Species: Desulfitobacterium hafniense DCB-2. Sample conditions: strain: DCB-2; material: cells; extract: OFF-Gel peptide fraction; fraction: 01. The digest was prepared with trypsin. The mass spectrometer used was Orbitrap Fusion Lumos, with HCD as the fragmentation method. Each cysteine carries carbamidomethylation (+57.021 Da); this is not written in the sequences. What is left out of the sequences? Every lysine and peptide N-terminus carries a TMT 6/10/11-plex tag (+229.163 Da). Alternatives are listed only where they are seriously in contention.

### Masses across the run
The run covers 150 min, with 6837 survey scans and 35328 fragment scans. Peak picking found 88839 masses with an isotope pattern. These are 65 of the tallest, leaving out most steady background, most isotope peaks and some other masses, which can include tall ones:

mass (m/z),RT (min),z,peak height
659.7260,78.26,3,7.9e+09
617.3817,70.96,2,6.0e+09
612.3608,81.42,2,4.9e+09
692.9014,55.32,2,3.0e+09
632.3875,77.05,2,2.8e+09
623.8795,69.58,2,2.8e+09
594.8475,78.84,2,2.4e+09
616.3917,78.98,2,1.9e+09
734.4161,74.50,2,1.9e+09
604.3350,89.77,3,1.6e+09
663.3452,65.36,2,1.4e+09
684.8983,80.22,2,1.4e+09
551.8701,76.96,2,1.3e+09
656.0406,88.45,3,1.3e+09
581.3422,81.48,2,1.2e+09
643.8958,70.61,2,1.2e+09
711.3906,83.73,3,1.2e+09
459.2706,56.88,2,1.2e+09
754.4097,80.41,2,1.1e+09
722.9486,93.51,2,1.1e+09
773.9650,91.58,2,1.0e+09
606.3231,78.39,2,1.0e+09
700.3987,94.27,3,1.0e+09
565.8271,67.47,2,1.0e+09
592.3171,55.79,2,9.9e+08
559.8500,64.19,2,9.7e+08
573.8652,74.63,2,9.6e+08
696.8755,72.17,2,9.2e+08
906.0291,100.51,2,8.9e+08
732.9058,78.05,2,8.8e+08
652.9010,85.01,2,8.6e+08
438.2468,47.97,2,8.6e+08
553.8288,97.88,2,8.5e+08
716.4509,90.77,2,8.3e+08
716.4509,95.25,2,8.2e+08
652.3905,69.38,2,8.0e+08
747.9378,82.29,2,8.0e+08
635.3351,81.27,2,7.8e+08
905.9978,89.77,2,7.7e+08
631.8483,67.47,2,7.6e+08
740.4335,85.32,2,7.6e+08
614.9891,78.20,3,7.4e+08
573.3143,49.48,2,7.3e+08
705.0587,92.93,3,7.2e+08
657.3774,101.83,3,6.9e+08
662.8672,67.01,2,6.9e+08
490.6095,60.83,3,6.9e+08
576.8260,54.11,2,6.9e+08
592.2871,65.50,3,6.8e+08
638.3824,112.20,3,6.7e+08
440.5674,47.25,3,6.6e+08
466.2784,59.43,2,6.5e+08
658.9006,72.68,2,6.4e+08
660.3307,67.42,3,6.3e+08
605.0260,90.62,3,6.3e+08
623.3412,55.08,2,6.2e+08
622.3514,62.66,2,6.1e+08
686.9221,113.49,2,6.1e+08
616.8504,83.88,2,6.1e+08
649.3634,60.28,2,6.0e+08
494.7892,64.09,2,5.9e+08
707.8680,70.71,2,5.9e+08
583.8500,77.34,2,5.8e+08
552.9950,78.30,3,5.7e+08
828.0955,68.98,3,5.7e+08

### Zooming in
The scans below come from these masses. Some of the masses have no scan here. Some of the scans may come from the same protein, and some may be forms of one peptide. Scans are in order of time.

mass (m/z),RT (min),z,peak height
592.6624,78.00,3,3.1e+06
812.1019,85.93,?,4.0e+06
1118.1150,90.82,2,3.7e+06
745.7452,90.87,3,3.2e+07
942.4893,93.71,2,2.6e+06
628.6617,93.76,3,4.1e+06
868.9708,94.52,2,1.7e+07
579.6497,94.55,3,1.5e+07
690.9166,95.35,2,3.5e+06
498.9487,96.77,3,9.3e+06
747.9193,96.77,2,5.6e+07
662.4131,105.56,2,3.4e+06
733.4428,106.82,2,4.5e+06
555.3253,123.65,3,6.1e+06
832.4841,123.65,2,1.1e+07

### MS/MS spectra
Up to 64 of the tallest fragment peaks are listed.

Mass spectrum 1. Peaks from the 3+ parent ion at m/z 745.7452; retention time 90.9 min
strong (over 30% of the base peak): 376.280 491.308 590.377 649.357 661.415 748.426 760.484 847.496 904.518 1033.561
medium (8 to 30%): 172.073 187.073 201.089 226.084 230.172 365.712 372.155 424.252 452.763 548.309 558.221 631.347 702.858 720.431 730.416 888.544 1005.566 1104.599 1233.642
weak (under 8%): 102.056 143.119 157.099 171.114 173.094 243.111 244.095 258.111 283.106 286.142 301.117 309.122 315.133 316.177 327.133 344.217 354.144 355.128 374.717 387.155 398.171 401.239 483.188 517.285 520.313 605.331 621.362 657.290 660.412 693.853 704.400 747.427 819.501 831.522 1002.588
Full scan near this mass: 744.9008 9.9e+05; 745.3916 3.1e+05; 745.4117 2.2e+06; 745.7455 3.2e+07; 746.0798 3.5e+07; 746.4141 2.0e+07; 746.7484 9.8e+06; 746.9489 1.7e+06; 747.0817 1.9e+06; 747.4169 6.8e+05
Labelled peaks:
ion	m/z
y1 +K	376.280
y2 +D	491.308
y3 +V	590.377
y4 +A	661.415
y5 +V	760.484
y6 +A	831.522
y7 +G	888.544
y8 +N	1002.588
b1 +N	344.217
b2 +G	401.239
b3 +F	548.309
b4 +T	649.357
b5 +V	748.426
b6 +V	847.496
b7 +G	904.518
b8 +E	1033.561
b9 +A	1104.599
b10 +E	1233.642
b4-H2O	631.347
b5-H2O	730.416
a3	520.313
a4	621.362
a5	720.431
a6	819.501
a8	1005.566
internal-AV-CO	143.119
internal-VG	157.099
internal-AV	171.114
internal-NG	172.073
internal-EA-CO	173.094
internal-GE	187.073
internal-EA	201.089
internal-EN-H2O	226.084
internal-NGA	243.111
internal-EN	244.095
internal-GEA	258.111
internal-ENG-H2O	283.106
internal-VGE	286.142
internal-ENG	301.117
internal-AEN	315.133
internal-AENG	372.155
internal-GEAE	387.155
imm. E	102.056
tag ion	230.172
Interpretation: NGFTVVGEAENGAVAVDK
Estimated confidence: firm, 99%

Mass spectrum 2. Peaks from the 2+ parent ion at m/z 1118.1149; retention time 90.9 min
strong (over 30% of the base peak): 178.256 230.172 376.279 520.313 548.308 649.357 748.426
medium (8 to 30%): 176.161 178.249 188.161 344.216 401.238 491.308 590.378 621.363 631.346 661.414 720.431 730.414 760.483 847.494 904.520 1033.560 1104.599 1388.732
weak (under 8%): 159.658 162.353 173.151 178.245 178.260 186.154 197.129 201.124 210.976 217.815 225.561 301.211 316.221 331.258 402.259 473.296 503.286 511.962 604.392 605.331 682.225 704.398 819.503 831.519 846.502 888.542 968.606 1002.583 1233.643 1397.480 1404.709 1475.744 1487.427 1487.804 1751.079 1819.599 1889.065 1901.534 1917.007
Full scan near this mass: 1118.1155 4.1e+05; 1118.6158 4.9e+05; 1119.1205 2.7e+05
Same neutral mass as scan 1, in a different charge state and at about the same time. Shared peaks include that scan's y1, y2, y3, y4, y5, y6, y7 and y8.
Labelled peaks:
ion	m/z
y1 +K	376.279
y2 +D	491.308
y3 +V	590.378
y4 +A	661.414
y5 +V	760.483
y6 +A	831.519
y7 +G	888.542
y8 +N	1002.583
y12	1388.732
y13 +V	1487.804
b1 +N	344.216
b2 +G	401.238
b3 +F	548.308
b4 +T	649.357
b5 +V	748.426
b6 +V	847.494
b7 +G	904.520
b8 +E	1033.560
b9 +A	1104.599
b10 +E	1233.643
b12 +NG	1404.709
b13 +A	1475.744
y2-H2O	473.296
b4-H2O	631.346
b5-H2O	730.414
a1	316.221
a3	520.313
a4	621.363
a5	720.431
a6	819.503
internal-TV	201.124
tag ion	230.172
Interpretation: NGFTVVGEAENGAVAVDK
Estimated confidence: firm, 99%

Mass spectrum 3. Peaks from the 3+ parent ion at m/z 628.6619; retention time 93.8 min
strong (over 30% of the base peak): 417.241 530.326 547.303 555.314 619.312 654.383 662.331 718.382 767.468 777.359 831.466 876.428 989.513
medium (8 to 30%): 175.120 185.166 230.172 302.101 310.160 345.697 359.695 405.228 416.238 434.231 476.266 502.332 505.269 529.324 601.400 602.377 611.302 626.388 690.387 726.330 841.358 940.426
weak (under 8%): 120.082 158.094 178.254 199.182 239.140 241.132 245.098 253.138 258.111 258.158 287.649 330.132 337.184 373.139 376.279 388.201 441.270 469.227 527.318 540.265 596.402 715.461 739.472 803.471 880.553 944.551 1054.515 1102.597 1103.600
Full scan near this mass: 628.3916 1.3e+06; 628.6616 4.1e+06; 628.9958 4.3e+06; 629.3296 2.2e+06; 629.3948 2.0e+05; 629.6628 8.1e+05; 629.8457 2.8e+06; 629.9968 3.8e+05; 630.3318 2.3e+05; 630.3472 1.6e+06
Labelled peaks:
ion	m/z
y1 +R	175.120
y3 +FM(+15.99)	469.227
y4 +A	540.265
y5 +A	611.302
y6 +D	726.330
y7 +D	841.358
y8 +V	940.426
b2 +M(+15.99)G	434.231
b3 +A	505.269
b4 +N	619.312
b5 +V	718.382
b6 +L	831.466
b7 +I	944.551
y1-NH3	158.094
y2-CH4SO	258.158
y3-CH4SO	405.228
y4-CH4SO	476.266
y5-CH4SO	547.303
y6-CH4SO	662.331
y7-CH4SO	777.359
y8-CH4SO	876.428
y9-CH4SO	989.513
y10-CH4SO	1102.597
b3-CH4SO	441.270
b4-CH4SO	555.314
b5-CH4SO	654.383
b6-CH4SO	767.468
b7-CH4SO	880.553
a5	690.387
a6	803.471
internal-DAA	258.111
internal-DDA	302.101
internal-VDD	330.132
internal-DDAA	373.139
imm. F	120.082
tag ion	230.172
y10-CH4SO isotope	1103.600
Interpretation: M(+15.99)GANVLIVDDAAFM(+15.99)R
Estimated confidence: firm, 99%

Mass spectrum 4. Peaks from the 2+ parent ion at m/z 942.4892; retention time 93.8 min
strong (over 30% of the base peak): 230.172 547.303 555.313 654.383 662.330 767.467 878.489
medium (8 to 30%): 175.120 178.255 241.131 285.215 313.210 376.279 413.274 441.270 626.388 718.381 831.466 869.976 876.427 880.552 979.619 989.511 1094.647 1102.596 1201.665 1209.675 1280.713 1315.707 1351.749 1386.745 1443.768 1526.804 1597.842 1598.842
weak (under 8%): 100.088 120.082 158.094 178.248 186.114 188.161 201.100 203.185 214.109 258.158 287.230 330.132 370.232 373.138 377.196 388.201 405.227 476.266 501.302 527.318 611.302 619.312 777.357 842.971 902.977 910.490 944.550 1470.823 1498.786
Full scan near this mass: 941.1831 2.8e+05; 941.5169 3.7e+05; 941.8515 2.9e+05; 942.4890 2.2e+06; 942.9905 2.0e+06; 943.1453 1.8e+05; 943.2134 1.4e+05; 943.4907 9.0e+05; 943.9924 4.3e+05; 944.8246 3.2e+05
The same neutral mass as scan 3, in a different charge state and at about the same time. Shared peaks include that scan's b4, b5, b6, b7, y1 and y5.
Labelled peaks:
ion	m/z
y1 +R	175.120
y5	611.302
b4	619.312
b5 +V	718.381
b6 +L	831.466
b7 +I	944.550
y1-NH3	158.094
y2-CH4SO	258.158
y3-CH4SO	405.227
y4-CH4SO	476.266
y5-CH4SO	547.303
y6-CH4SO	662.330
y7-CH4SO	777.357
y8-CH4SO	876.427
y9-CH4SO	989.511
y10-CH4SO	1102.596
y11-CH4SO	1201.665
y12-CH4SO	1315.707
y13-CH4SO	1386.745
y14-CH4SO	1443.768
b2-CH4SO	370.232
b3-CH4SO	441.270
b4-CH4SO	555.313
b5-CH4SO	654.383
b6-CH4SO	767.467
b7-CH4SO	880.552
b8-CH4SO	979.619
b9-CH4SO	1094.647
b10-CH4SO	1209.675
b11-CH4SO	1280.713
b12-CH4SO	1351.749
parent-CH4SO²⁺	910.490
imm. F	120.082
tag ion	230.172
Interpretation: M(+15.99)GANVLIVDDAAFM(+15.99)R
Estimated confidence: good, 90%

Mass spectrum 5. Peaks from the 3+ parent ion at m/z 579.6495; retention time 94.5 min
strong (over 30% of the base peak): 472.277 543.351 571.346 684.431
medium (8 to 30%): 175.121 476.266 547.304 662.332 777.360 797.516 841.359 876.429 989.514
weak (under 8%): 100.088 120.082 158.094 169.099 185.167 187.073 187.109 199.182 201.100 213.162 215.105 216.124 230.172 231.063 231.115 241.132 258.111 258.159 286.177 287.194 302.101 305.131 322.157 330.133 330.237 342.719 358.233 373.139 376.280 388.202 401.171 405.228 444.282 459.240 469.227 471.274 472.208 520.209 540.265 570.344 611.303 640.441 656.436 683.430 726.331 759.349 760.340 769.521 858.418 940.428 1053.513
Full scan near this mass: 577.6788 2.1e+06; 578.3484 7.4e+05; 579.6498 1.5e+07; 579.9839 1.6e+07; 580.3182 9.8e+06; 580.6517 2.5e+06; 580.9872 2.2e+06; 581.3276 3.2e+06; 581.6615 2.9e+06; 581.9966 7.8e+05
Compared with scan 4, this peptide measures about 147.04 Da lighter. Shared peaks include that scan's y1 and y5. Moved by the same mass: that scan's b4 to 472.277 (b3 here), b5 to 571.346 (b4 here), b6 to 684.431 (b5 here), b7 to 797.516 (b6 here).
Labelled peaks:
ion	m/z
y1 +R	175.121
y2 +M(+15.99)	322.157
y3 +F	469.227
y4 +A	540.265
y5 +A	611.303
y6 +D	726.331
y7 +D	841.359
y8 +V	940.428
y9 +I	1053.513
b1 +G	287.194
b2 +A	358.233
b3 +N	472.277
b4 +V	571.346
b5 +L	684.431
b6 +I	797.516
y1-NH3	158.094
y2-CH4SO	258.159
y2-NH3	305.131
y3-CH4SO	405.228
y4-CH4SO	476.266
y5-CH4SO	547.304
y6-CH4SO	662.332
y7-CH4SO	777.360
y8-CH4SO	876.429
y9-CH4SO	989.514
a2	330.237
a3	444.282
a4	543.351
a5	656.436
a6	769.521
internal-VL-CO	185.167
internal-DA	187.073
internal-VD-CO	187.109
internal-VL	213.162
internal-VD	215.105
internal-DD	231.063
internal-DAA	258.111
internal-DDA	302.101
internal-VDD	330.133
internal-DDAA	373.139
internal-VDDA	401.171
imm. F	120.082
tag ion	230.172
Interpretation: GANVLIVDDAAFM(+15.99)R
Estimated confidence: firm, 99%

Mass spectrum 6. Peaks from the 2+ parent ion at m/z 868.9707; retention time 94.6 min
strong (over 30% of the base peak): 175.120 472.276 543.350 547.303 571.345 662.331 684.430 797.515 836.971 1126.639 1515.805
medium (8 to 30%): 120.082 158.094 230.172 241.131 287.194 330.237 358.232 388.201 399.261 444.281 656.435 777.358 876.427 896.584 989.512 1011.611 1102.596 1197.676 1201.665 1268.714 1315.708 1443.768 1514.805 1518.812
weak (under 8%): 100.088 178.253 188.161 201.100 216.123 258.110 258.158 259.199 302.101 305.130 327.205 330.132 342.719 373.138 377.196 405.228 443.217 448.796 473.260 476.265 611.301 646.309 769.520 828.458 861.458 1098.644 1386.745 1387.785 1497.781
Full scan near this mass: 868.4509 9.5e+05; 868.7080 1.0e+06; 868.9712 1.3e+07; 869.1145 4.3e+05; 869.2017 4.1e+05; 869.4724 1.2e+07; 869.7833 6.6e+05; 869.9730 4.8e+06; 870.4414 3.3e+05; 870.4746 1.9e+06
Same neutral mass as scan 5, in a different charge state and at about the same time. Shared peaks include scan 5's b1, b2, b3, b4, b5, b6, y1 and y5.
Labelled peaks:
ion	m/z
y1 +R	175.120
y5	611.301
b1 +G	287.194
b2 +A	358.232
b3 +N	472.276
b4 +V	571.345
b5 +L	684.430
b6 +I	797.515
b7 +V	896.584
b8 +D	1011.611
b9 +D	1126.639
b10 +A	1197.676
b11 +A	1268.714
y1-NH3	158.094
y2-CH4SO	258.158
y2-NH3	305.130
y3-CH4SO	405.228
y4-CH4SO	476.265
y5-CH4SO	547.303
y6-CH4SO	662.331
y7-CH4SO	777.358
y8-CH4SO	876.427
y9-CH4SO	989.512
y10-CH4SO	1102.596
y11-CH4SO	1201.665
y12-CH4SO	1315.708
y13-CH4SO	1386.745
a1	259.199
a2	330.237
a3	444.281
a4	543.350
a5	656.435
a6	769.520
a9	1098.644
parent-CH4SO²⁺	836.971
internal-DAA	258.110
internal-DDA	302.101
internal-NVL	327.205
internal-VDD	330.132
internal-DDAA	373.138
internal-IVDD	443.217
imm. F	120.082
tag ion	230.172
Interpretation: GANVLIVDDAAFM(+15.99)R
Estimated confidence: firm, 99%

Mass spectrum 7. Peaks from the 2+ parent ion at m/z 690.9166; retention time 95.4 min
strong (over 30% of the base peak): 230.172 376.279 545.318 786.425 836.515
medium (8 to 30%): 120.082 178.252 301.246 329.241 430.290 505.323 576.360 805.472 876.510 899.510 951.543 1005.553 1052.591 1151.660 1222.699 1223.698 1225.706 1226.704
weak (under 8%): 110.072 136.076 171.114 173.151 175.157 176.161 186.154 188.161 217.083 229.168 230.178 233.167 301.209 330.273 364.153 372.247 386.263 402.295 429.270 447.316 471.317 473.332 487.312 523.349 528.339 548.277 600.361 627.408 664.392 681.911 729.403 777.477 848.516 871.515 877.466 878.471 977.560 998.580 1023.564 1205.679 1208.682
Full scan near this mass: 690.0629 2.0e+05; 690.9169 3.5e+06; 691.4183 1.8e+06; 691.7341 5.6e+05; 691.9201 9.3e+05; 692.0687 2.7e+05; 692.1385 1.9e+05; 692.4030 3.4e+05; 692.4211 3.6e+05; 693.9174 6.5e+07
Labelled peaks:
ion	m/z
y1 +K	376.279
y2 +E	505.323
y3 +A	576.360
y5 +FL	836.515
y6 +D	951.543
y7 +T	1052.591
b1 +V	329.241
b2 +T	430.290
b3 +D	545.318
b5 +FL	805.472
b6 +A	876.510
b7 +E	1005.553
y2-H2O	487.312
a1	301.246
a2	402.295
a5	777.477
a6	848.516
a7	977.560
parent-H2O²⁺	681.911
internal-TD	217.083
internal-TDF	364.153
imm. F	120.082
tag ion	230.172
Interpretation: VTDFLAEK
Estimated confidence: firm, 99%

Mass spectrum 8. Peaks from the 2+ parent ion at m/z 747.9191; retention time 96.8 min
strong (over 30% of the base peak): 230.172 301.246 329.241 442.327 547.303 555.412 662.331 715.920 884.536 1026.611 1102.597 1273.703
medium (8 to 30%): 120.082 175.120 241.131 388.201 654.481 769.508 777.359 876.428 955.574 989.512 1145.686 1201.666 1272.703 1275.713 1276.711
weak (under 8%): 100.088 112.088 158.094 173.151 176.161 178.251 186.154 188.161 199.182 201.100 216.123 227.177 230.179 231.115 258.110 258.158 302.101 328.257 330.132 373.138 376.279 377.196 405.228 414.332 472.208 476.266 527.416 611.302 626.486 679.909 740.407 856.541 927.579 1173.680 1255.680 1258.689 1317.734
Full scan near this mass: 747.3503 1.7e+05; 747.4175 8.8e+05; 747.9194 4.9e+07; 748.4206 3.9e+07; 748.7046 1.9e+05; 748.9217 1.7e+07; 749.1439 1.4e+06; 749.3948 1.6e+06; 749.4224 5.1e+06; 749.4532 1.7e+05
Relative to scan 5, this peptide measures about 242.10 Da lighter. Shared peaks include that scan's y1 and y5. Shifted by that mass: scan 5's b4 to 329.241 (b1 here), b5 to 442.327 (b2 here), b6 to 555.412 (b3 here).
Labelled peaks:
ion	m/z
y1 +R	175.120
y5	611.302
b1 +V	329.241
b2 +L	442.327
b3 +I	555.412
b4 +V	654.481
b5 +D	769.508
b6 +D	884.536
b7 +A	955.574
b8 +A	1026.611
b9 +F	1173.680
y1-NH3	158.094
y2-CH4SO	258.158
y3-CH4SO	405.228
y4-CH4SO	476.266
y5-CH4SO	547.303
y6-CH4SO	662.331
y7-CH4SO	777.359
y8-CH4SO	876.428
y9-CH4SO	989.512
y10-CH4SO	1102.597
a1	301.246
a2	414.332
a3	527.416
a4	626.486
a6	856.541
a7	927.579
a9	1145.686
parent-CH4SO²⁺	715.920
internal-DAA	258.110
internal-DDA	302.101
internal-VDD	330.132
internal-DDAA	373.138
imm. R-NH3	112.088
imm. F	120.082
tag ion	230.172
Interpretation: VLIVDDAAFM(+15.99)R
Estimated confidence: firm, 99%

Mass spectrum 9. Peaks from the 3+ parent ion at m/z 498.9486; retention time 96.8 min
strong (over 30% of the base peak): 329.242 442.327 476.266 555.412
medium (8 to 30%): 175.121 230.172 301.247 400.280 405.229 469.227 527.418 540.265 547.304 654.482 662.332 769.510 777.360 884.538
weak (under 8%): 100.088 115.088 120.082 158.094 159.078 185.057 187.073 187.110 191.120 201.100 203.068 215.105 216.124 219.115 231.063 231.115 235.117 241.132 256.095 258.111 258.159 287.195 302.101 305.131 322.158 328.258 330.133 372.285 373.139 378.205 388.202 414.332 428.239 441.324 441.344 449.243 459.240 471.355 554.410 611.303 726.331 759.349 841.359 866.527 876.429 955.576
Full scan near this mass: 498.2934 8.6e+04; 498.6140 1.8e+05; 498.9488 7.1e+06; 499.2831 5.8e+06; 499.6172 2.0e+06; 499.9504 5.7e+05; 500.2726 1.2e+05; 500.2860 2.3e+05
Same neutral mass as scan 8, in a different charge state and at about the same time. Recurring here: scan 8's b2, b3, b4, b5, b6, b7, y1 and y5.
Labelled peaks:
ion	m/z
y1 +R	175.121
y2 +M(+15.99)	322.158
y3 +F	469.227
y3²⁺	235.117
y4 +A	540.265
y5 +A	611.303
y6 +D	726.331
y7 +D	841.359
b1 +V	329.242
b2 +L	442.327
b3 +I	555.412
b4 +V	654.482
b5 +D	769.510
b6 +D	884.538
b7 +A	955.576
y1-NH3	158.094
y2-CH4SO	258.159
y2-NH3	305.131
y3-CH4SO	405.229
y4-CH4SO	476.266
y5-CH4SO	547.304
y6-CH4SO	662.332
y7-CH4SO	777.360
y8-CH4SO	876.429
b6-H2O	866.527
a1	301.247
a2	414.332
a3	527.418
internal-DA-CO	159.078
internal-DA	187.073
internal-VD-CO	187.110
internal-AF-CO	191.120
internal-DD-CO	203.068
internal-VD	215.105
internal-AF	219.115
internal-DD	231.063
internal-DAA	258.111
internal-DDA	302.101
internal-VDD	330.133
internal-DDAA	373.139
imm. F	120.082
tag ion	230.172
Interpretation: VLIVDDAAFM(+15.99)R
Estimated confidence: firm, 99%

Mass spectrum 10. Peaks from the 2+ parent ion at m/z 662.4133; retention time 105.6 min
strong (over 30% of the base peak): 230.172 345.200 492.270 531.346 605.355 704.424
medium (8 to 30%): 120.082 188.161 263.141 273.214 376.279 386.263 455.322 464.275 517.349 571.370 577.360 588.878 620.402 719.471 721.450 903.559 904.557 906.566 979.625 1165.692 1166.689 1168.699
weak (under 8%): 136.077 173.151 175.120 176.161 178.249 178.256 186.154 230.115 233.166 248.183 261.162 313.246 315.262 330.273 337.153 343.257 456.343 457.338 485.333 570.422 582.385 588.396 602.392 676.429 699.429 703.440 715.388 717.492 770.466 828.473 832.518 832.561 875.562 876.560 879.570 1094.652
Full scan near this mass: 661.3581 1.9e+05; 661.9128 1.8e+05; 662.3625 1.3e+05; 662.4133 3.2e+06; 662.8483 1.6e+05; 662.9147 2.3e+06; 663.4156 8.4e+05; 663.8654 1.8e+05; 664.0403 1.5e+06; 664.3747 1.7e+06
Labelled peaks:
ion	m/z
y2 +PF	263.141
y3 +K	620.402
y4 +V	719.471
y5 +I	832.561
y6 +F	979.625
b1 +D	345.200
b2 +F	492.270
b3 +I	605.355
b4 +V	704.424
b5²⁺ +K	531.346
y3-H2O	602.392
a2	464.275
a3	577.360
a4	676.429
internal-FI-CO	233.166
internal-FI	261.162
internal-KP	455.322
internal-VK	457.338
internal-IVK	570.422
internal-FIVK	717.492
imm. F	120.082
tag ion	230.172
Interpretation: DFIVKPF
Estimated confidence: good, 95%

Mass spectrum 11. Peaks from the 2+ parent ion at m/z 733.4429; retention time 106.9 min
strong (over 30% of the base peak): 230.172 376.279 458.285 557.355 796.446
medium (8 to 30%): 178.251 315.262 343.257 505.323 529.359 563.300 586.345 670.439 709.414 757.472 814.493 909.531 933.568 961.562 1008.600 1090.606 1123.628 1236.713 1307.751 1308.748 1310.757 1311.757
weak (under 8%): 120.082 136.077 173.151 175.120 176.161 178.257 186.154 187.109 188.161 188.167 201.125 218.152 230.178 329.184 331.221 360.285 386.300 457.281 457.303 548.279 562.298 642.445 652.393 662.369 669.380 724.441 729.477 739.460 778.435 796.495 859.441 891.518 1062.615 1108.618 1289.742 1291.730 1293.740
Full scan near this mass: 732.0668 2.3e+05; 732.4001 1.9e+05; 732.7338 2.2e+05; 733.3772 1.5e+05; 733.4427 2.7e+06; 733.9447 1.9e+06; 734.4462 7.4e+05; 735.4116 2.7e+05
Labelled peaks:
ion	m/z
y1 +K	376.279
y2 +E	505.323
y3 +F	652.393
y4 +G	709.414
y5 +S	796.446
y6 +L	909.531
y7 +V	1008.600
y8 +D	1123.628
b1 +L	343.257
b2 +D	458.285
b3 +V	557.355
b4 +L	670.439
b5 +S	757.472
b6 +G	814.493
b7 +F	961.562
b8 +E	1090.606
y5-H2O	778.435
y6-H2O	891.518
b5-H2O	739.460
a1	315.262
a3	529.359
a4	642.445
a5	729.477
a7	933.568
a8	1062.615
parent-H2O²⁺	724.441
internal-LS	201.125
imm. F	120.082
tag ion	230.172
Interpretation: LDVLSGFEK
Estimated confidence: firm, 99%

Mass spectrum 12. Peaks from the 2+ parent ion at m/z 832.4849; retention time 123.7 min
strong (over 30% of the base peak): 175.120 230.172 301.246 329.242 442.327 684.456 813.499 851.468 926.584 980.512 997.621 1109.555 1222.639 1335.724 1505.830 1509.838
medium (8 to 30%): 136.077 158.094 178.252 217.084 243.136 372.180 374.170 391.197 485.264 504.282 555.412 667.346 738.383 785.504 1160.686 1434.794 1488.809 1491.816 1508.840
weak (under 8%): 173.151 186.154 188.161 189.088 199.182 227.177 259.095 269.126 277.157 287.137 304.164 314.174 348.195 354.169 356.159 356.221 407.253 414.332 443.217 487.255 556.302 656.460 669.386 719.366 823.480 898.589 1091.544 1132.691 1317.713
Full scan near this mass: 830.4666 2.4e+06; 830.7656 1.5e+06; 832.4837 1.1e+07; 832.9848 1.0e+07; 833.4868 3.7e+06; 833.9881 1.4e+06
Labelled peaks:
ion	m/z
y1 +R	175.120
y2 +E	304.164
y3 +S	391.197
y4 +L	504.282
y5 +Y	667.346
y6 +A	738.383
y7 +L	851.468
y8 +E	980.512
y9 +E	1109.555
y10 +L	1222.639
y11 +L	1335.724
b1 +V	329.242
b2 +L	442.327
b3 +L	555.412
b4 +E	684.456
b5 +E	813.499
b6 +L	926.584
b7 +A	997.621
b8 +Y	1160.686
y1-NH3	158.094
y2-NH3	287.137
y3-NH3	374.170
y4-NH3	487.255
y9-H2O	1091.544
y11-H2O	1317.713
a1	301.246
a2	414.332
a4	656.460
a5	785.504
a6	898.589
a8	1132.691
parent-H2O²⁺	823.480
internal-SE-CO	189.088
internal-LL-CO	199.182
internal-SE	217.084
internal-LL	227.177
internal-LE	243.136
internal-EE	259.095
internal-YL	277.157
internal-ELA	314.174
internal-LAY	348.195
internal-LEE-H2O	354.169
internal-LLE	356.221
internal-LEE	372.180
internal-EELA	443.217
internal-LLEE	485.264
imm. Y	136.077
tag ion	230.172
Interpretation: VLLEELAYLSER
Estimated confidence: firm, 99%

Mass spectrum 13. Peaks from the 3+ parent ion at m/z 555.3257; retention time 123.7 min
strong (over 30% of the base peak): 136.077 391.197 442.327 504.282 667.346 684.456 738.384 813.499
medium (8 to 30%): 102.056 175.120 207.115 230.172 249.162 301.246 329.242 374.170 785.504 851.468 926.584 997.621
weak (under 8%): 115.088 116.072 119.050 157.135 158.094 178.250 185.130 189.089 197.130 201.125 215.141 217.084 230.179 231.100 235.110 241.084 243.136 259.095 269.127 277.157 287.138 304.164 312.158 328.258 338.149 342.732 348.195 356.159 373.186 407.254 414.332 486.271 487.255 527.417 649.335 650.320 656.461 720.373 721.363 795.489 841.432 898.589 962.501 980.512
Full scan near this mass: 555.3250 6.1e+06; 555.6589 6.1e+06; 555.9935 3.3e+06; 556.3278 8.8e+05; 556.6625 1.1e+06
Same neutral mass as scan 12, in a different charge state and at about the same time. The peaks in common include that scan's y1, y2, y3, y4, y5, y6, y7 and y8.
Labelled peaks:
ion	m/z
y1 +R	175.120
y2 +E	304.164
y3 +S	391.197
y4 +L	504.282
y5 +Y	667.346
y6 +A	738.384
y7 +L	851.468
y8 +E	980.512
b1 +V	329.242
b2 +L	442.327
b4 +LE	684.456
b5 +E	813.499
b6 +L	926.584
b7 +A	997.621
y1-NH3	158.094
y2-NH3	287.138
y3-H2O	373.186
y3-NH3	374.170
y4-H2O	486.271
y4-NH3	487.255
y5-H2O	649.335
y5-NH3	650.320
y6-H2O	720.373
y6-NH3	721.363
y8-H2O	962.501
b5-H2O	795.489
a1	301.246
a2	414.332
a3	527.417
a4	656.461
a5	785.504
a6	898.589
internal-LA-CO	157.135
internal-LA	185.130
internal-SE-CO	189.089
internal-LS	201.125
internal-AY-CO	207.115
internal-LE-CO	215.141
internal-SE	217.084
internal-EE-CO	231.100
internal-AY	235.110
internal-EE-H2O	241.084
internal-LE	243.136
internal-YL-CO	249.162
internal-EE	259.095
internal-YL	277.157
internal-LAY	348.195
imm. E	102.056
imm. Y	136.077
tag ion	230.172
Interpretation: VLLEELAYLSER
Estimated confidence: firm, 99%

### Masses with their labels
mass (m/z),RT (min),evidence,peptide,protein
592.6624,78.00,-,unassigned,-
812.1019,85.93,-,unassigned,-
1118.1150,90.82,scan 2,NGFTVVGEAENGAVAVDK,Stage 0 sporulation protein A homolog (B8FTQ6)
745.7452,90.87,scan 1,NGFTVVGEAENGAVAVDK,Stage 0 sporulation protein A homolog (B8FTQ6)
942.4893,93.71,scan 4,M(+15.99)GANVLIVDDAAFM(+15.99)R,Stage 0 sporulation protein A homolog (B8FTQ6)
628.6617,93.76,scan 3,M(+15.99)GANVLIVDDAAFM(+15.99)R,Stage 0 sporulation protein A homolog (B8FTQ6)
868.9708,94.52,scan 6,GANVLIVDDAAFM(+15.99)R,Stage 0 sporulation protein A homolog (B8FTQ6)
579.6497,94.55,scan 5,GANVLIVDDAAFM(+15.99)R,Stage 0 sporulation protein A homolog (B8FTQ6)
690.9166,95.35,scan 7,VTDFLAEK,purA
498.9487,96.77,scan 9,VLIVDDAAFM(+15.99)R,Stage 0 sporulation protein A homolog (B8FTQ6)
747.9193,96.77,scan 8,VLIVDDAAFM(+15.99)R,Stage 0 sporulation protein A homolog (B8FTQ6)
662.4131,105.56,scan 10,DFIVKPF,Stage 0 sporulation protein A homolog (B8FTQ6)
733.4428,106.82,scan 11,LDVLSGFEK,purA
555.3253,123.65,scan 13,VLLEELAYLSER,purA
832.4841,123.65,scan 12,VLLEELAYLSER,purA

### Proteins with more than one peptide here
- Scans 1, 2, 3, 4, 5, 6, 8, 9 and 10: 5 peptides of Stage 0 sporulation protein A homolog (Dhaf_4140, B8FTQ6). These scans cover residues 1-15, 25-42 and 100-106 of its 120 residues.
- Scans 7, 11, 12 and 13: 3 peptides of Adenylosuccinate synthetase (purA, B8G0I5). These scans cover residues 19-26, 78-89 and 331-339 of its 427 residues.